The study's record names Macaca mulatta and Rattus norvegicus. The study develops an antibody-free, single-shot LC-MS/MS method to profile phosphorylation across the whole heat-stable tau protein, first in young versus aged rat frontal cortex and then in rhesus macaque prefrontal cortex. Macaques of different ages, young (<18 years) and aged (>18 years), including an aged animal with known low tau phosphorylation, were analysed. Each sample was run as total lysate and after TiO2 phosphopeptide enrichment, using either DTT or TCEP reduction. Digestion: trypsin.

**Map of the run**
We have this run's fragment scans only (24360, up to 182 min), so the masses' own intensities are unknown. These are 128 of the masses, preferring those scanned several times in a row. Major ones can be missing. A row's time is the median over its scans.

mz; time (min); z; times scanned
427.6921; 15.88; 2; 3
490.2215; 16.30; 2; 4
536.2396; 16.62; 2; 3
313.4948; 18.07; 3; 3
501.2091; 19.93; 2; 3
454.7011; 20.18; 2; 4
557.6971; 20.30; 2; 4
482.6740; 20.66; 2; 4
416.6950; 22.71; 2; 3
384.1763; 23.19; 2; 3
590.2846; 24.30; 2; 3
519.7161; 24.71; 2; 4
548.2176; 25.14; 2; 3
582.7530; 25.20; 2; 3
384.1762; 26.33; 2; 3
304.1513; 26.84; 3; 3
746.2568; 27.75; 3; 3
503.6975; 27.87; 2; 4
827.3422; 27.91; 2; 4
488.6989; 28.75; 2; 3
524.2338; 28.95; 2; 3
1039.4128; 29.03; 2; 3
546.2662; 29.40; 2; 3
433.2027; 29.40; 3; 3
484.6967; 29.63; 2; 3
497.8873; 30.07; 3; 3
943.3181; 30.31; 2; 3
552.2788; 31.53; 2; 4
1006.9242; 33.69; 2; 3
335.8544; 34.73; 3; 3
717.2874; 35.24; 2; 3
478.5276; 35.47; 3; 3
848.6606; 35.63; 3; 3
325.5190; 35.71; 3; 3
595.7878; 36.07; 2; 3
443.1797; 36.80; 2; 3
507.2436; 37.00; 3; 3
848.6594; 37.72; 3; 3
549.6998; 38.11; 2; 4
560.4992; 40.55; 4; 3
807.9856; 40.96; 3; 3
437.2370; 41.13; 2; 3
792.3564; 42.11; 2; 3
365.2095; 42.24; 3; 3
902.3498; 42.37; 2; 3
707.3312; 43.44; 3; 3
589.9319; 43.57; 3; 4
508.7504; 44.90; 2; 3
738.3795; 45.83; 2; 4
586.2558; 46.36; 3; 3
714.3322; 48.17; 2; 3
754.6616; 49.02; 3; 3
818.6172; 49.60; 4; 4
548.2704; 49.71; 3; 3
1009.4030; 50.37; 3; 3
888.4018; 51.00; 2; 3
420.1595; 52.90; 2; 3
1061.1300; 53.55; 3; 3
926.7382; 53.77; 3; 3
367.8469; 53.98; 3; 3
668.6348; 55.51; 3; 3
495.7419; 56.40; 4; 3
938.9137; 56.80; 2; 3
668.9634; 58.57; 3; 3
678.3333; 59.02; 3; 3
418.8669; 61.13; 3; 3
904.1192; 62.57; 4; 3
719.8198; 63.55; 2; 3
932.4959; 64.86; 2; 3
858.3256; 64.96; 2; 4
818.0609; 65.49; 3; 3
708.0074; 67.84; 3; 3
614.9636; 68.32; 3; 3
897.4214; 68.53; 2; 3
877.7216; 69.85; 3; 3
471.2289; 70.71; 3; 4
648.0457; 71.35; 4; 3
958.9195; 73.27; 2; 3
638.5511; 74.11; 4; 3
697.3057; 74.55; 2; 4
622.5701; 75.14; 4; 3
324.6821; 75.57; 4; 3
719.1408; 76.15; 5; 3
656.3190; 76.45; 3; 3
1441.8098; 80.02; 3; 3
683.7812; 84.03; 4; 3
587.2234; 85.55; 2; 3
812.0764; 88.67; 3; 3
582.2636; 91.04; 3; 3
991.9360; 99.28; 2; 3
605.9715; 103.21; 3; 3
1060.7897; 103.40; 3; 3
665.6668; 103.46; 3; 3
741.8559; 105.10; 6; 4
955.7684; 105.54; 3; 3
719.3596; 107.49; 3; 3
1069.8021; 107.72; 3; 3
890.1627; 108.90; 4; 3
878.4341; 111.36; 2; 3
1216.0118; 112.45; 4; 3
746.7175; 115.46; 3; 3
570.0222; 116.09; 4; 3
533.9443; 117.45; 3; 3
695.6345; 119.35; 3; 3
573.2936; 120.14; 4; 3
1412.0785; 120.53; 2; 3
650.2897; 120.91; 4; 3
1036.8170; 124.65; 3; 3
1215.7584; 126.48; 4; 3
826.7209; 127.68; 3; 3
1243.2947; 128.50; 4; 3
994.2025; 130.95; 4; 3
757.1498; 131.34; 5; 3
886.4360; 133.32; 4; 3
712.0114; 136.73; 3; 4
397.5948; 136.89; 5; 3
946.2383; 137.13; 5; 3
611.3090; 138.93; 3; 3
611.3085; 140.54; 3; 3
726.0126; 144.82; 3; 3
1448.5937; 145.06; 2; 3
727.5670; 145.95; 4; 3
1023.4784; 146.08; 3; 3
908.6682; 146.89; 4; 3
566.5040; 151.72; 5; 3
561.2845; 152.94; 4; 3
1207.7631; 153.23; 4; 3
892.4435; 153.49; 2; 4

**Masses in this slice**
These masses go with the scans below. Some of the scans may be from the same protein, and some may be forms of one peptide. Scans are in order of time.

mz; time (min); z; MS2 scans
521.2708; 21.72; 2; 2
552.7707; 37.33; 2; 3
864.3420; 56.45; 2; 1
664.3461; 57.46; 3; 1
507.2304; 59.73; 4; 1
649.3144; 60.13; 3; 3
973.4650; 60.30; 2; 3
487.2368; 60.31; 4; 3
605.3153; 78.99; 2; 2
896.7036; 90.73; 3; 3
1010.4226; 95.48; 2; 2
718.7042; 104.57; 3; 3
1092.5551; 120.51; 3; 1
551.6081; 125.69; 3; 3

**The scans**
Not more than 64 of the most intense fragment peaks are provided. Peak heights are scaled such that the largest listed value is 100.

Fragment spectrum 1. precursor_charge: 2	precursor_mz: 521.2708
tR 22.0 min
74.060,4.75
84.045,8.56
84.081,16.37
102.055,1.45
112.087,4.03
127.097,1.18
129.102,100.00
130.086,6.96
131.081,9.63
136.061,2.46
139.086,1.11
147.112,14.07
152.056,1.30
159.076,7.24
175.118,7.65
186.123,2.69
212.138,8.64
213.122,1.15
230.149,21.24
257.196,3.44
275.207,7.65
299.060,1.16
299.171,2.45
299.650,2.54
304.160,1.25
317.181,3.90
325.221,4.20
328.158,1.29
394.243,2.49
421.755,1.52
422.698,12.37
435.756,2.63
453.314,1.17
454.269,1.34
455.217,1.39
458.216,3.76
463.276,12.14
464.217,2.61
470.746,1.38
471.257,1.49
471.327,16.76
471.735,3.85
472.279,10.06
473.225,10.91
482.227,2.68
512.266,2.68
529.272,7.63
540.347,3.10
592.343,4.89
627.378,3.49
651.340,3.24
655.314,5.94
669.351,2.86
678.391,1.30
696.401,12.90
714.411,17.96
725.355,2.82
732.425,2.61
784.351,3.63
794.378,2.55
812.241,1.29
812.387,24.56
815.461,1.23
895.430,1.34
Possible peptides: {"TKSSS[+79.9663]PVKK": 0.95}
Peaks accounted for: 129.102 -> y1-18, 812.387 -> y7, 230.149 -> b2, 714.411 -> y7-98, 471.327 -> y4, 84.081 -> Imm-K-17, 147.112 -> y1, 472.279 -> prec-98(2+), 212.138 -> b2-18, 275.207 -> y2, 130.086 -> y1-17, 74.060 -> a1, 325.221 -> internal PVK, 317.181 -> b3, 627.378 -> y6-98, 257.196 -> y2-18, 540.347 -> y5-98, 669.351 -> b7-98, 725.355 -> y6, 512.266 -> prec-18(2+), 794.378 -> y7-18, 299.171 -> b3-18, 421.755 -> y8-98(2+), 470.746 -> y8(2+), 895.430 -> b8, 453.314 -> y4-18, 213.122 -> b2-17

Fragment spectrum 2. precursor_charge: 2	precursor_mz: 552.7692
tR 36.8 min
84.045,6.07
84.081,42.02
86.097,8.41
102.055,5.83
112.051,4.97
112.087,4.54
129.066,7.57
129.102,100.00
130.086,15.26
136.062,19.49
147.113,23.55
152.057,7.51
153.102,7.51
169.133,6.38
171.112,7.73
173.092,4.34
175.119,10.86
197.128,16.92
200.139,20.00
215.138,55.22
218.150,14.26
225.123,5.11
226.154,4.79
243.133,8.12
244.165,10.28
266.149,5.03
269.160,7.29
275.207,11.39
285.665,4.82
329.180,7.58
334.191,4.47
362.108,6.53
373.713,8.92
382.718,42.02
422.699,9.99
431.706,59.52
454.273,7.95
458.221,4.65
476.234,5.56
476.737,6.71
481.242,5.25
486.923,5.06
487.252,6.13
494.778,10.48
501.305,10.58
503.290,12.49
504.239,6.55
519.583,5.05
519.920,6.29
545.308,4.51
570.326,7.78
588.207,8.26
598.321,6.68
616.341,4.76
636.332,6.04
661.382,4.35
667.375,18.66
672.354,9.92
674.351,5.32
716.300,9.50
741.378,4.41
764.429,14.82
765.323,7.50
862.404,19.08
Possible peptides: unknown

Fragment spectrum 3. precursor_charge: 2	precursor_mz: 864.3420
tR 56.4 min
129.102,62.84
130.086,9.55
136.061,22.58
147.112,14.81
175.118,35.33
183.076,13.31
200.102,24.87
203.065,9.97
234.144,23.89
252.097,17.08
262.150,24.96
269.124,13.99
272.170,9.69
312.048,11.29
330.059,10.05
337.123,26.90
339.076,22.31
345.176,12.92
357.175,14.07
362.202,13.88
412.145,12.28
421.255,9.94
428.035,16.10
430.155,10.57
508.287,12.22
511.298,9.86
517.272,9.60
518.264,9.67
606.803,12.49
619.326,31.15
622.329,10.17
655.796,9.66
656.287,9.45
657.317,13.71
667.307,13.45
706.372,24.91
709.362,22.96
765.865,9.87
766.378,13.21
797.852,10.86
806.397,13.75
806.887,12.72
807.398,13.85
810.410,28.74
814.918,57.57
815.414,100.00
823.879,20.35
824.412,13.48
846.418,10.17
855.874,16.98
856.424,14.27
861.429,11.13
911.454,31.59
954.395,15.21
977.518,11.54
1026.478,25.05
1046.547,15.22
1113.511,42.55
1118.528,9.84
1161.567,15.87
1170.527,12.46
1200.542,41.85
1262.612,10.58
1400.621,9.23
Possible peptides: {"SDGS[+79.9663]TSSDTTSNSFVR": 0.80, "SDGST[+79.9663]SSDTTSNSFVR": 0.10, "S[+79.9663]DGSTSSDTTSNSFVR": 0.05}
These differ only in where the modification sits.
Peaks accounted for, taking the likeliest candidate: 1113.511 -> y10, 1200.542 -> y11, 175.118 -> y1, 911.454 -> y8, 810.410 -> y7, 1026.478 -> y9, 709.362 -> y6, 508.287 -> y4, 430.155 -> b5-98, 622.329 -> y5, 203.065 -> b2, 421.255 -> y3

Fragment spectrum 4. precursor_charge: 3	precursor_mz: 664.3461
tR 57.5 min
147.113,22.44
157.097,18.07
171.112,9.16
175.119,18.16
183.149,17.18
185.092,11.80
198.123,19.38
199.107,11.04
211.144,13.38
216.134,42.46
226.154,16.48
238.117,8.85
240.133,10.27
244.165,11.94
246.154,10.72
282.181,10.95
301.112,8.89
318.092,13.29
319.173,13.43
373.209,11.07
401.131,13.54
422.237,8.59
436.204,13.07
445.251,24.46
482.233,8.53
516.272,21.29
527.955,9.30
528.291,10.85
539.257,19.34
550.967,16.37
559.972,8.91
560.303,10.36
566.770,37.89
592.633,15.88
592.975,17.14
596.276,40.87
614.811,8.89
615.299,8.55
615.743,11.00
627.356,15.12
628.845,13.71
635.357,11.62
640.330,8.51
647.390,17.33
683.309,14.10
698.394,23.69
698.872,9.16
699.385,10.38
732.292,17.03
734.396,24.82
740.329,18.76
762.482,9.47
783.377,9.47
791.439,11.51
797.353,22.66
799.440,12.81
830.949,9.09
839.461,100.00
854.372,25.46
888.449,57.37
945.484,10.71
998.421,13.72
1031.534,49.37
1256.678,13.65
Possible peptides: {"SKPLAAS[+79.9663]PKPAGLKESSDK": 0.90}
Peaks accounted for: 839.461 -> y17-98(2+), 888.449 -> y17(2+), 1031.534 -> y10, 216.134 -> b2, 734.396 -> y15-98(2+), 147.113 -> y1, 516.272 -> y10(2+), 198.123 -> b2-18, 157.097 -> b3(2+), 592.633 -> y17(3+), 628.845 -> y12(2+), 1256.678 -> y12, 436.204 -> y4, 199.107 -> b2-17, 282.181 -> internal PLA, 783.377 -> y15(2+), 698.872 -> y14-98(2+)

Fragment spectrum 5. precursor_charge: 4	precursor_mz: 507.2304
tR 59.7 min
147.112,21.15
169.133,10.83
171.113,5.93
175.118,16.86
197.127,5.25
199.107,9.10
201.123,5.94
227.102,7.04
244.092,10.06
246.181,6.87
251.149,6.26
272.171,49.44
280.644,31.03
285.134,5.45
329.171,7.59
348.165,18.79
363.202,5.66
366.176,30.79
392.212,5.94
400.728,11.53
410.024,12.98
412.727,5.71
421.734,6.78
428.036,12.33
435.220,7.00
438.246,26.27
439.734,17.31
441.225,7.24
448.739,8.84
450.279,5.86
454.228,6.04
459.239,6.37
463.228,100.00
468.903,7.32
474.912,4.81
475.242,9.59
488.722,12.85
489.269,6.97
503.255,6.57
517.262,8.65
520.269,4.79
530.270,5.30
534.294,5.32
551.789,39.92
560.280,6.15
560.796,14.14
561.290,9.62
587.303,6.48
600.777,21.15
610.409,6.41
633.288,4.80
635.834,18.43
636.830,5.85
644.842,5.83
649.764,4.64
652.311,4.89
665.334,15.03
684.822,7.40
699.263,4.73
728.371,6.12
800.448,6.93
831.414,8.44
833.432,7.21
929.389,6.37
Possible peptides: {"HIDPPPAPVQDRS[+79.9663]PS[+79.9663]PR": 0.99}
Peaks accounted for: 463.228 -> b4, 272.171 -> y2, 280.644 -> b5(2+), 366.176 -> b3, 438.246 -> y4-98, 600.777 -> y10-98(2+), 348.165 -> b3-18, 175.118 -> y1, 169.133 -> internal PV-28, 244.092 -> internal QD, 329.171 -> b6(2+), 684.822 -> y12-98(2+), 251.149 -> b2, 560.280 -> b5, 728.371 -> b7, 363.202 -> internal PPPA, 197.127 -> internal PV, 649.764 -> y10(2+)

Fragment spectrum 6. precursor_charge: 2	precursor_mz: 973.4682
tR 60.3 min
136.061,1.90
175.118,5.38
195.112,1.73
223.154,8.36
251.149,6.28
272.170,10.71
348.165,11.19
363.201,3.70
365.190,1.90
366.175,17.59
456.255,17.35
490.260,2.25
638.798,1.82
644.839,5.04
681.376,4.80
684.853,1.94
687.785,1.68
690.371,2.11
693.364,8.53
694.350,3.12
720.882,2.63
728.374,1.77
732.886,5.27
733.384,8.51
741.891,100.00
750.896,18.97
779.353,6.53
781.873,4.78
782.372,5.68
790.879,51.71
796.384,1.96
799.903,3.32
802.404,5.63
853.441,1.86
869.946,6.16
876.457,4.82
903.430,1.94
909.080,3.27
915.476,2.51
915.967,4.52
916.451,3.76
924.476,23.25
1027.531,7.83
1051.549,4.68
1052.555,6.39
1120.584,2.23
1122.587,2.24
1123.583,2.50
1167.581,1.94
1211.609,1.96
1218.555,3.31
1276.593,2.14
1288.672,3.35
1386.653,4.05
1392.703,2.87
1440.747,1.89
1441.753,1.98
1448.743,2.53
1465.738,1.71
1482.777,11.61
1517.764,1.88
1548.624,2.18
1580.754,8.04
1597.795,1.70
Compared with scan 5, this peptide measures about 79.97 Da lighter. Shared peaks include scan 5's b2, b3, b7, y1 and y2.
Possible peptides: {"HIDPPPAPVQDRS[+79.9663]PSPR": 0.95}
Peaks accounted for: 741.891 -> y14-98(2+), 790.879 -> y14(2+), 366.175 -> b3, 456.255 -> y4, 1482.777 -> y14-98, 348.165 -> b3-18, 272.170 -> y2, 693.364 -> y13-98(2+), 223.154 -> a2, 1580.754 -> y14, 779.353 -> y6, 1052.555 -> b10, 251.149 -> b2, 782.372 -> y14-17(2+), 175.118 -> y1, 644.839 -> y12-98(2+), 681.376 -> y6-98, 781.873 -> y14-18(2+), 1386.653 -> y12, 363.201 -> internal PPPA, 1288.672 -> y12-98, 1218.555 -> y10, 1392.703 -> b13-98, 1120.584 -> y10-98, 1167.581 -> b11, 728.374 -> b7, 195.112 -> internal PP, 1597.795 -> y15-98

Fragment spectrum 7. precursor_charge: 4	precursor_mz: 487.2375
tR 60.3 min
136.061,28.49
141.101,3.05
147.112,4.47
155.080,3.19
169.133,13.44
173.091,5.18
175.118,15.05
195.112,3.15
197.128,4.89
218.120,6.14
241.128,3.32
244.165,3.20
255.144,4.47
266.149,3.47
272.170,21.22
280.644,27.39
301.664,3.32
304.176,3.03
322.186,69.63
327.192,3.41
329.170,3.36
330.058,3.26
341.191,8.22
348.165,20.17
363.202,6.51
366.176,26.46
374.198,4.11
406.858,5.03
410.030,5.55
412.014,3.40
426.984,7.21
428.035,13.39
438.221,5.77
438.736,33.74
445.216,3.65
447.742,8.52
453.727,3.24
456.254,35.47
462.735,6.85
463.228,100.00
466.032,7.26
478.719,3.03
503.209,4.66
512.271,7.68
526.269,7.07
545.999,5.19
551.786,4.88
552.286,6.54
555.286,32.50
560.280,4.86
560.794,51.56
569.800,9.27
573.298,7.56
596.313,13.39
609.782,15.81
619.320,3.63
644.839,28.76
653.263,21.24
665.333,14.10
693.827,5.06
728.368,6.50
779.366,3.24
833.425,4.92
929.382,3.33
Same neutral mass as scan 6, in a different charge state and at about the same time. The peaks in common include that scan's b3, b7, y1, y2 and y4.
Possible peptides: {"HIDPPPAPVQDRS[+79.9663]PSPR": 0.95}
Peaks accounted for: 463.228 -> b4, 560.794 -> y10-98(2+), 456.254 -> y4, 644.839 -> y12-98(2+), 280.644 -> b5(2+), 366.176 -> b3, 272.170 -> y2, 348.165 -> b3-18, 609.782 -> y10(2+), 175.118 -> y1, 169.133 -> internal PV-28, 596.313 -> y11-98(2+), 341.191 -> y3-18, 512.271 -> y9-98(2+), 363.202 -> internal PPPA, 728.368 -> b7, 693.827 -> y12(2+), 406.858 -> y10(3+), 197.128 -> internal PV, 560.280 -> b5, 503.209 -> y8-17(2+), 255.144 -> y2-17, 445.216 -> b4-18, 266.149 -> internal PPA, 329.170 -> b6(2+), 195.112 -> internal PP

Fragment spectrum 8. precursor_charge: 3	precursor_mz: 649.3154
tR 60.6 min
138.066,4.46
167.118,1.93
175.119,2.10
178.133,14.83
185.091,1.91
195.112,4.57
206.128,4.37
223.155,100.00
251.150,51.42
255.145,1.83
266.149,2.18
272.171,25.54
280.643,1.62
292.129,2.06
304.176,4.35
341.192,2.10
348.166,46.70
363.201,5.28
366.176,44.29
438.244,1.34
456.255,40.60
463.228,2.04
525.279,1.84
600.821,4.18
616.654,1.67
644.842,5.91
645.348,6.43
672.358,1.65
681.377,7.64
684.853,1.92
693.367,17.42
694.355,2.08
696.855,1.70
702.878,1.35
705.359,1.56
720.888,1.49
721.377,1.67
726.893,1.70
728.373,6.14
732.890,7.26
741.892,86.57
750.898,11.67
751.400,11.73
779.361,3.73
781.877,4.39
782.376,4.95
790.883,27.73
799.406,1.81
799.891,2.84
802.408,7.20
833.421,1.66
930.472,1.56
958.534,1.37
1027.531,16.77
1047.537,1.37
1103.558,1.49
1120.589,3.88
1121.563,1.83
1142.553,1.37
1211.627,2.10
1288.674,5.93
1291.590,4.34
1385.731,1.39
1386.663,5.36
Same neutral mass as scan 6, in a different charge state and at about the same time. Shared peaks include that scan's b2, b3, b7, y1, y2, y4, y6 and y14(2+).
Possible peptides: {"HIDPPPAPVQDRS[+79.9663]PSPR": 0.95}
Peaks accounted for: 223.155 -> a2, 741.892 -> y14-98(2+), 251.150 -> b2, 348.166 -> b3-18, 366.176 -> b3, 456.255 -> y4, 790.883 -> y14(2+), 272.171 -> y2, 693.367 -> y13-98(2+), 681.377 -> y6-98, 645.348 -> y12-98(2+) 13C, 728.373 -> b7, 1288.674 -> y12-98, 644.842 -> y12-98(2+), 363.201 -> internal PPPA, 782.376 -> y14-18(2+) 13C, 195.112 -> internal PP, 781.877 -> y14-18(2+), 1120.589 -> y10-98, 779.361 -> y6, 266.149 -> internal PPA, 341.192 -> y3-18, 175.119 -> y1, 463.228 -> b4, 167.118 -> internal PP-28, 185.091 -> internal PS, 525.279 -> y5-98, 255.145 -> y2-17, 799.406 -> y15-98(2+), 696.855 -> b13-98(2+), 616.654 -> prec-98(3+), 280.643 -> b5(2+), 1385.731 -> y13-98, 438.244 -> y4-18

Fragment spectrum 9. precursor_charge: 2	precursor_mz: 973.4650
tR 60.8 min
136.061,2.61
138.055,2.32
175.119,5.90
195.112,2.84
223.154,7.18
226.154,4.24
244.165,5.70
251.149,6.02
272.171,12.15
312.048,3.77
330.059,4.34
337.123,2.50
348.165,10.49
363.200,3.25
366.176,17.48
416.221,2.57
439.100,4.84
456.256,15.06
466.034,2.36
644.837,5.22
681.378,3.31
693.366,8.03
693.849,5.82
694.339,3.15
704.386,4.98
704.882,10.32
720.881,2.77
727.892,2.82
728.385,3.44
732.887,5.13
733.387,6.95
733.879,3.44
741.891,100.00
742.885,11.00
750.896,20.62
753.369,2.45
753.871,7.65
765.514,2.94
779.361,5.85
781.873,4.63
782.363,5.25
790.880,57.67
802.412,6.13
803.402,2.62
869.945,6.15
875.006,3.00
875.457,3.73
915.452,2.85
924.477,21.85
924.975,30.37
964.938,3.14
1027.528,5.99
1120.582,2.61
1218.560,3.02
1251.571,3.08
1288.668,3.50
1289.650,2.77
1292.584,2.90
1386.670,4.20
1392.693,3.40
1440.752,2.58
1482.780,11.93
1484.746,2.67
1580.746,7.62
Same neutral mass as scan 7, in a different charge state. Shared peaks include that scan's b3, y1, y2 and y4.
Possible peptides: {"HIDPPPAPVQDRS[+79.9663]PSPR": 0.95, "HIDPPPAPVQDRSPS[+79.9663]PR": 0.05}
These differ only in where the modification sits.
Peaks accounted for, taking the likeliest candidate: 741.891 -> y14-98(2+), 790.880 -> y14(2+), 366.176 -> b3, 456.256 -> y4, 272.171 -> y2, 1482.780 -> y14-98, 348.165 -> b3-18, 693.366 -> y13-98(2+), 1580.746 -> y14, 223.154 -> a2, 251.149 -> b2, 175.119 -> y1, 779.361 -> y6, 782.363 -> y14-17(2+), 644.837 -> y12-98(2+), 781.873 -> y14-18(2+), 1288.668 -> y12-98, 1392.693 -> b13-98, 681.378 -> y6-98, 363.200 -> internal PPPA, 1218.560 -> y10, 195.112 -> internal PP, 1120.582 -> y10-98

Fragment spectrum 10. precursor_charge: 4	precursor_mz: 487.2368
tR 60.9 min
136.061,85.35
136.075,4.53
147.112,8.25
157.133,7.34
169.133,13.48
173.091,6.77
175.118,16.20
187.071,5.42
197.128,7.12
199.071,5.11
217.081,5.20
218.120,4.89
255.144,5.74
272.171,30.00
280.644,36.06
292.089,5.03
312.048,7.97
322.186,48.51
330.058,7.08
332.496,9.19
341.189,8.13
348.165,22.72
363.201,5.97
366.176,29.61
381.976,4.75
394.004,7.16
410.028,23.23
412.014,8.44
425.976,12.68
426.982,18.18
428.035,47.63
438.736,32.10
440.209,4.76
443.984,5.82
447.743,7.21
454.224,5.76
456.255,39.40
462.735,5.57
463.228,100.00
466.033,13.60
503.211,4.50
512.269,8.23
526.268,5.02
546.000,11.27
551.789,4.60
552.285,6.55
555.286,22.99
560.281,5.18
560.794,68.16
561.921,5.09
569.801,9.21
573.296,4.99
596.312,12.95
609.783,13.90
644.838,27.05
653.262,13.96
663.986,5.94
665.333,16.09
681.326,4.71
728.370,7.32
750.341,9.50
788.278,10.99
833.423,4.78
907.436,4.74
The same neutral mass as scan 9, at another charge and at about the same time. Recurring here: that scan's b3, y1, y2 and y4.
Possible peptides: {"HIDPPPAPVQDRS[+79.9663]PSPR": 0.98}
Peaks accounted for: 463.228 -> b4, 560.794 -> y10-98(2+), 456.255 -> y4, 280.644 -> b5(2+), 272.171 -> y2, 366.176 -> b3, 644.838 -> y12-98(2+), 348.165 -> b3-18, 175.118 -> y1, 609.783 -> y10(2+), 169.133 -> internal PV-28, 596.312 -> y11-98(2+), 512.269 -> y9-98(2+), 341.189 -> y3-18, 728.370 -> b7, 197.128 -> internal PV, 363.201 -> internal PPPA, 255.144 -> y2-17, 560.281 -> b5, 440.209 -> internal PVQD, 503.211 -> y8-17(2+)

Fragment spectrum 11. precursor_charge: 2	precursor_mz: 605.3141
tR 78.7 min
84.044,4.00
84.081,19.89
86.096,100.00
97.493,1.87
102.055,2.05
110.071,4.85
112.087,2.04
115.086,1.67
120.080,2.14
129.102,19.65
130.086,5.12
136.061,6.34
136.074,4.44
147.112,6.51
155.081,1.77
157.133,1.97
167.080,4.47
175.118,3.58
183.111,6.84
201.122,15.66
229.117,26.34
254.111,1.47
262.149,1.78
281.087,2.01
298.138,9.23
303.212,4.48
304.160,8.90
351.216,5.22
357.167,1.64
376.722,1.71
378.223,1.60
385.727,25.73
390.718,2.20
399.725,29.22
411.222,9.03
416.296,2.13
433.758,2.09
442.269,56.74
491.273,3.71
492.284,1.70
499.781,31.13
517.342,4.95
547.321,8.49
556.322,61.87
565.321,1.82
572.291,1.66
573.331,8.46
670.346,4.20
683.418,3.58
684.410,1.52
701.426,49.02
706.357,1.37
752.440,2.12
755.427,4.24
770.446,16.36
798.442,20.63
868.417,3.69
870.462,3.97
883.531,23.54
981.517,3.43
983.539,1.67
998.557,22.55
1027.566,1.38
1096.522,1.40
Possible peptides: {"IDIS[+79.9663]PSTLRK": 0.99}
Peaks accounted for: 86.096 -> Imm-L/I, 556.322 -> prec-98(2+), 442.269 -> y8-98(2+), 701.426 -> y6, 499.781 -> y9-98(2+), 229.117 -> b2, 385.727 -> y7-98(2+), 883.531 -> y8-98, 998.557 -> y9-98, 84.081 -> Imm-K-17, 129.102 -> y1-18, 770.446 -> y7-98, 201.122 -> a2, 411.222 -> b4-98, 147.112 -> y1, 351.216 -> y6(2+), 130.086 -> y1-17, 517.342 -> y4, 303.212 -> y2, 868.417 -> y7, 683.418 -> y6-18, 416.296 -> y3, 112.087 -> Imm-R-17, 281.087 -> internal IS[+79.9663], 1096.522 -> y9

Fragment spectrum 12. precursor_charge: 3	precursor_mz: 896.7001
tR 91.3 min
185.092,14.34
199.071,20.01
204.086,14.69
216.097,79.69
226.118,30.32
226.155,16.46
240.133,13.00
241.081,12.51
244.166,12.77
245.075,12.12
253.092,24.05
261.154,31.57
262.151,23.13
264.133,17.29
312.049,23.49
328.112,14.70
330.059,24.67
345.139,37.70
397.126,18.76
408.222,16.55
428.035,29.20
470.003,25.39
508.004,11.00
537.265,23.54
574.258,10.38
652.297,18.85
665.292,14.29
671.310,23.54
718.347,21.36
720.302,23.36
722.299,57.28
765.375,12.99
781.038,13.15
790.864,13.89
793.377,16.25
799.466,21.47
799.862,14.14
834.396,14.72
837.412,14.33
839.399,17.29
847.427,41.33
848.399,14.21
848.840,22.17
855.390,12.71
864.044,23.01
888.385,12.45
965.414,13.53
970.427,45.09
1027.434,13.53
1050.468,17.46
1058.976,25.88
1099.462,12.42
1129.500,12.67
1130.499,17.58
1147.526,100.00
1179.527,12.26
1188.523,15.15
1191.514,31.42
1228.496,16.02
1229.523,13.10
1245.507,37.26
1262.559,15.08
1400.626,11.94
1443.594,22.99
Possible peptides: {"SQEEPKDTFEHDPSES[+79.9663]IDEFNK": 0.85}
Peaks accounted for: 1147.526 -> y10-98, 216.097 -> b2, 722.299 -> b12(2+), 345.139 -> b3, 1245.507 -> y10, 261.154 -> y2, 1191.514 -> b10, 1058.976 -> y18-98(2+), 253.092 -> internal HD, 537.265 -> y4, 864.044 -> prec-98(3+), 1443.594 -> b12, 199.071 -> b2-17, 652.297 -> y5, 1050.468 -> y9-98, 408.222 -> y3, 226.155 -> internal PK, 1262.559 -> y11-98, 834.396 -> y7-98, 328.112 -> b3-17, 185.092 -> internal PS, 1027.434 -> b18-98(2+), 765.375 -> y6, 245.075 -> internal DE

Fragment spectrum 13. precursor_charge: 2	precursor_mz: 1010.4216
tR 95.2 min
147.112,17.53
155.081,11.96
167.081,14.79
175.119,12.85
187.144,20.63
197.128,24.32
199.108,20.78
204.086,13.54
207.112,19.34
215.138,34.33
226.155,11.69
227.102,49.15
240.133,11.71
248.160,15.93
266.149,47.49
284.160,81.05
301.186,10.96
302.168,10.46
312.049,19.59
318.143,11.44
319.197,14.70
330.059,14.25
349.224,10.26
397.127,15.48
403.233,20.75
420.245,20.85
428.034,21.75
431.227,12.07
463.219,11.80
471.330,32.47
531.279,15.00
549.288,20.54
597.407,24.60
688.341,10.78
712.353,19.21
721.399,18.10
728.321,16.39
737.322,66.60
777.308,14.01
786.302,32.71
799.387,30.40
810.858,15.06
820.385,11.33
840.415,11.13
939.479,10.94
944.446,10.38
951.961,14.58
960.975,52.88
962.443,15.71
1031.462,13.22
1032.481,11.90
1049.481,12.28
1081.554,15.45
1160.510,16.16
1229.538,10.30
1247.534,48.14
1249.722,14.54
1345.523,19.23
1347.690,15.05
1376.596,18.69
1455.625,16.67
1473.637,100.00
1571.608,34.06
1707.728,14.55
Possible peptides: {"ITSFPESES[+79.9663]YSYETATK": 0.50, "ITSFPES[+79.9663]ESYSYETATK": 0.35}
These differ only in where the modification sits.
Peaks accounted for, taking the likeliest candidate: 1473.637 -> y13-98, 284.160 -> b3-18, 737.322 -> y13-98(2+), 227.102 -> internal PE, 1247.534 -> y11-98, 215.138 -> b2, 1571.608 -> y13, 786.302 -> y13(2+), 799.387 -> y7, 197.128 -> b2-18, 420.245 -> y4, 199.108 -> internal PE-28, 187.144 -> a2, 549.288 -> y5, 1345.523 -> y11, 712.353 -> y6, 1376.596 -> y12-98, 147.112 -> y1, 1160.510 -> y10-98, 248.160 -> y2, 962.443 -> y8, 810.858 -> y14-98(2+), 531.279 -> y5-18, 319.197 -> y3, 1707.728 -> y15-98, 777.308 -> y13-18(2+), 1031.462 -> y9-98, 431.227 -> b4-18, 301.186 -> y3-18, 302.168 -> b3, 944.446 -> y8-18

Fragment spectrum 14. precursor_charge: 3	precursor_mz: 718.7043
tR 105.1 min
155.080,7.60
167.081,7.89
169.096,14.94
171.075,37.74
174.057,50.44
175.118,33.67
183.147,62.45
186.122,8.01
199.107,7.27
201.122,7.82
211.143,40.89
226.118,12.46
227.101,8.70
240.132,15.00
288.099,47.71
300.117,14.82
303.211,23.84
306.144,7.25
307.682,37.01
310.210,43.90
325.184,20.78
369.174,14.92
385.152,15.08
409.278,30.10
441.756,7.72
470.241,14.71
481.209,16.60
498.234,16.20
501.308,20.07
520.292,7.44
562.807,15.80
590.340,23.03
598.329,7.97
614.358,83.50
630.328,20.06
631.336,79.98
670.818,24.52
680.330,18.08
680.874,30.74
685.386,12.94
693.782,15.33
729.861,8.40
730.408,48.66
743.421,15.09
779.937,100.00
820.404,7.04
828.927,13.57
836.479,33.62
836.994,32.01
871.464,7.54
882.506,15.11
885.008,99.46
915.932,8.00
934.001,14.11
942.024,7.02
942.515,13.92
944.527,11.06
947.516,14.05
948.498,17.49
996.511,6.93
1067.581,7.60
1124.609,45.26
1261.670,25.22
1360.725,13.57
Possible peptides: {"[+42.0106]-MNPIVVVHGGGAGPIS[+79.9663]KDRK": 0.99}
Peaks accounted for: 779.937 -> y16-98(2+), 885.008 -> y18-98(2+), 631.336 -> y13-98(2+), 183.147 -> internal PI-28, 174.057 -> b1, 730.408 -> y15-98(2+), 288.099 -> b2, 1124.609 -> y12-98, 310.210 -> internal PIV, 211.143 -> internal PI, 836.479 -> y17-98(2+), 680.874 -> y14-98(2+), 409.278 -> internal PIVV, 1261.670 -> y13-98, 303.211 -> y2, 325.184 -> internal NPI, 680.330 -> y13(2+), 481.209 -> b4-17, 498.234 -> b4, 562.807 -> y12-98(2+), 882.506 -> y8-98, 385.152 -> b3, 470.241 -> a4, 934.001 -> y18(2+), 828.927 -> y16(2+), 1360.725 -> y14-98, 226.118 -> internal AGP, 729.861 -> y14(2+), 441.756 -> y8-98(2+), 1067.581 -> y11-98, 155.080 -> internal GP, 820.404 -> y16-17(2+), 942.024 -> y19-98(2+)

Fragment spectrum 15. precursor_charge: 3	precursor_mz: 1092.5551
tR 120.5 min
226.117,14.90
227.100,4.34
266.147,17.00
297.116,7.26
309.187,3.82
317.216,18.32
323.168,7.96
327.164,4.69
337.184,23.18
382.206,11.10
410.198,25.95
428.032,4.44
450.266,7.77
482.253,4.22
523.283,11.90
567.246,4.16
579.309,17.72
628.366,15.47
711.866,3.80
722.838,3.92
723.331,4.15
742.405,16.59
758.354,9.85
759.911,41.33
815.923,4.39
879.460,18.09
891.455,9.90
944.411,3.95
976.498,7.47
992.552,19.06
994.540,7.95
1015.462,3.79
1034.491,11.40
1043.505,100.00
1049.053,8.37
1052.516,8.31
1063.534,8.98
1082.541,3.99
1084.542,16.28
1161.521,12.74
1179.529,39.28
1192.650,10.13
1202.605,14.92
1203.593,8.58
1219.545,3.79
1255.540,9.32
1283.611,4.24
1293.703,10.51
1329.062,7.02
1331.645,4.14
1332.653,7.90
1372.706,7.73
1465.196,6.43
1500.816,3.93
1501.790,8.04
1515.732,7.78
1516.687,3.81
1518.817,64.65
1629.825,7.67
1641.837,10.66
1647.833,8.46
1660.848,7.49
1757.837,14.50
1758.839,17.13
Possible peptides: {"NSAAATS[+79.9663]PKGTLPPAALEPQTTVIHNPVDGIK": 0.55, "NS[+79.9663]AAATSPKGTLPPAALEPQTTVIHNPVDGIK": 0.25, "NSAAAT[+79.9663]SPKGTLPPAALEPQTTVIHNPVDGIK": 0.10}
These differ only in where the modification sits.
Peaks accounted for, taking the likeliest candidate: 1518.817 -> y14, 759.911 -> y14(2+), 1179.529 -> b12, 337.184 -> internal PPAA, 992.552 -> y9, 317.216 -> y3, 879.460 -> y8, 579.309 -> internal PPAALE, 1758.839 -> b18 13C, 266.147 -> internal PPA, 742.405 -> y7, 628.366 -> y6, 226.117 -> internal PQ, 1757.837 -> b18, 1161.521 -> b12-18, 1293.703 -> y12, 1192.650 -> y11, 758.354 -> b16(2+), 1647.833 -> y15, 1049.053 -> y20(2+), 1501.790 -> y14-17, 1515.732 -> b16, 450.266 -> internal PPAAL, 1629.825 -> y15-18, 327.164 -> internal PQT, 815.923 -> y15-17(2+), 227.100 -> internal EP, 482.253 -> internal PAALE, 1500.816 -> y14-18, 722.838 -> b15(2+)

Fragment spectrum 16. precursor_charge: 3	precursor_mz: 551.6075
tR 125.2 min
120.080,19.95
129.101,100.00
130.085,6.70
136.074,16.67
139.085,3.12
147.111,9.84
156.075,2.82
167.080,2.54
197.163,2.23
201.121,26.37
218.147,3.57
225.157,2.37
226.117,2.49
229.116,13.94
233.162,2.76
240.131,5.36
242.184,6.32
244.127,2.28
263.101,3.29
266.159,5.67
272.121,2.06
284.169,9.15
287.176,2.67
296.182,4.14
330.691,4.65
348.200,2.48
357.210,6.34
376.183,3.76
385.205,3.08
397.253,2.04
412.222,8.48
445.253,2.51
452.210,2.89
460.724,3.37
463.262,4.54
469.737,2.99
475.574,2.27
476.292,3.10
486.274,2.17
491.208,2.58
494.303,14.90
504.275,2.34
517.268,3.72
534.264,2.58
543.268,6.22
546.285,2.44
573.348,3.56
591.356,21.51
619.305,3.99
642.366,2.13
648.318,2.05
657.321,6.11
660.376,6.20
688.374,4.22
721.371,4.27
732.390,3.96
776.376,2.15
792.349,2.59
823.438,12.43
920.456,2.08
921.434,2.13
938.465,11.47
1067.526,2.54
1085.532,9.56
Possible peptides: {"LKDLFDYS[+79.9663]PPLHK": 0.99}
Peaks accounted for: 129.101 -> y1-18, 201.121 -> internal DL-28, 591.356 -> y5, 120.080 -> Imm-F, 136.074 -> Imm-Y, 494.303 -> y4, 229.116 -> internal DL, 823.438 -> y7-98, 938.465 -> y8-98, 147.111 -> y1, 1085.532 -> y9-98, 284.169 -> y2, 412.222 -> y7-98(2+), 130.085 -> y1-17, 357.210 -> b3, 242.184 -> b2, 543.268 -> y9-98(2+), 660.376 -> y6-98, 657.321 -> y11-98(2+), 266.159 -> y2-18, 330.691 -> y6-98(2+), 721.371 -> y12-98(2+), 296.182 -> y5(2+), 732.390 -> b6, 376.183 -> internal DLF, 263.101 -> internal FD, 476.292 -> y4-18, 469.737 -> y8-98(2+), 452.210 -> y7-18(2+), 491.208 -> internal DLFD, 445.253 -> internal PPLH, 348.200 -> internal PLH, 225.157 -> b2-17, 504.275 -> internal KDLF, 244.127 -> internal KD, 397.253 -> y3

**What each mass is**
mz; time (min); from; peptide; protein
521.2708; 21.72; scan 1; TKSSS[+79.9663]PVKK; Microtubule-associated protein 1B (G7MU92)
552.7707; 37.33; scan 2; not assigned; -
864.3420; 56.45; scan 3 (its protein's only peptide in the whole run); SDGS[+79.9663]TSSDTTSNSFVR (site uncertain); Cacnb1 (rests on one peptide)
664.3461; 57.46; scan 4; SKPLAAS[+79.9663]PKPAGLKESSDK; Microtubule-associated protein 1B (G7MU92)
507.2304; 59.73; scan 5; HIDPPPAPVQDRS[+79.9663]PS[+79.9663]PR; Microtubule-associated protein 1B (G7MU92)
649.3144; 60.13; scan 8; HIDPPPAPVQDRS[+79.9663]PSPR; Microtubule-associated protein 1B (G7MU92)
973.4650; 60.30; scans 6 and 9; HIDPPPAPVQDRS[+79.9663]PSPR; Microtubule-associated protein 1B (G7MU92)
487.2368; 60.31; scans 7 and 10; HIDPPPAPVQDRS[+79.9663]PSPR; Microtubule-associated protein 1B (G7MU92)
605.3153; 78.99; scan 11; IDIS[+79.9663]PSTLRK; BCLAF1
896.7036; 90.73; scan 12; SQEEPKDTFEHDPSES[+79.9663]IDEFNK; BCLAF1
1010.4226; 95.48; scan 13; ITSFPESES[+79.9663]YSYETATK (site uncertain); Microtubule-associated protein 1B (G7MU92)
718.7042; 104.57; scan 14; [+42.0106]-MNPIVVVHGGGAGPIS[+79.9663]KDRK; ASRGL1
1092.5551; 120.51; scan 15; NSAAATS[+79.9663]PKGTLPPAALEPQTTVIHNPVDGIK (site uncertain); CAMK2B
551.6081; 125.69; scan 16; LKDLFDYS[+79.9663]PPLHK; BCLAF1

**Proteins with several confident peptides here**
- Scans 1, 4, 5, 6, 7, 8, 9, 10 and 13: 4 peptides of Microtubule-associated protein 1B (EGK_16567, G7MU92). These scans cover residues 2014-2030, 2197-2213, 2252-2260 and 2265-2283 of its 2468 residues.
- Scans 11, 12 and 16: 3 peptides of BCL2 associated transcription factor 1 (BCLAF1, H9G2F9). These scans cover residues 183-204, 505-517 and 655-664 of its 921 residues.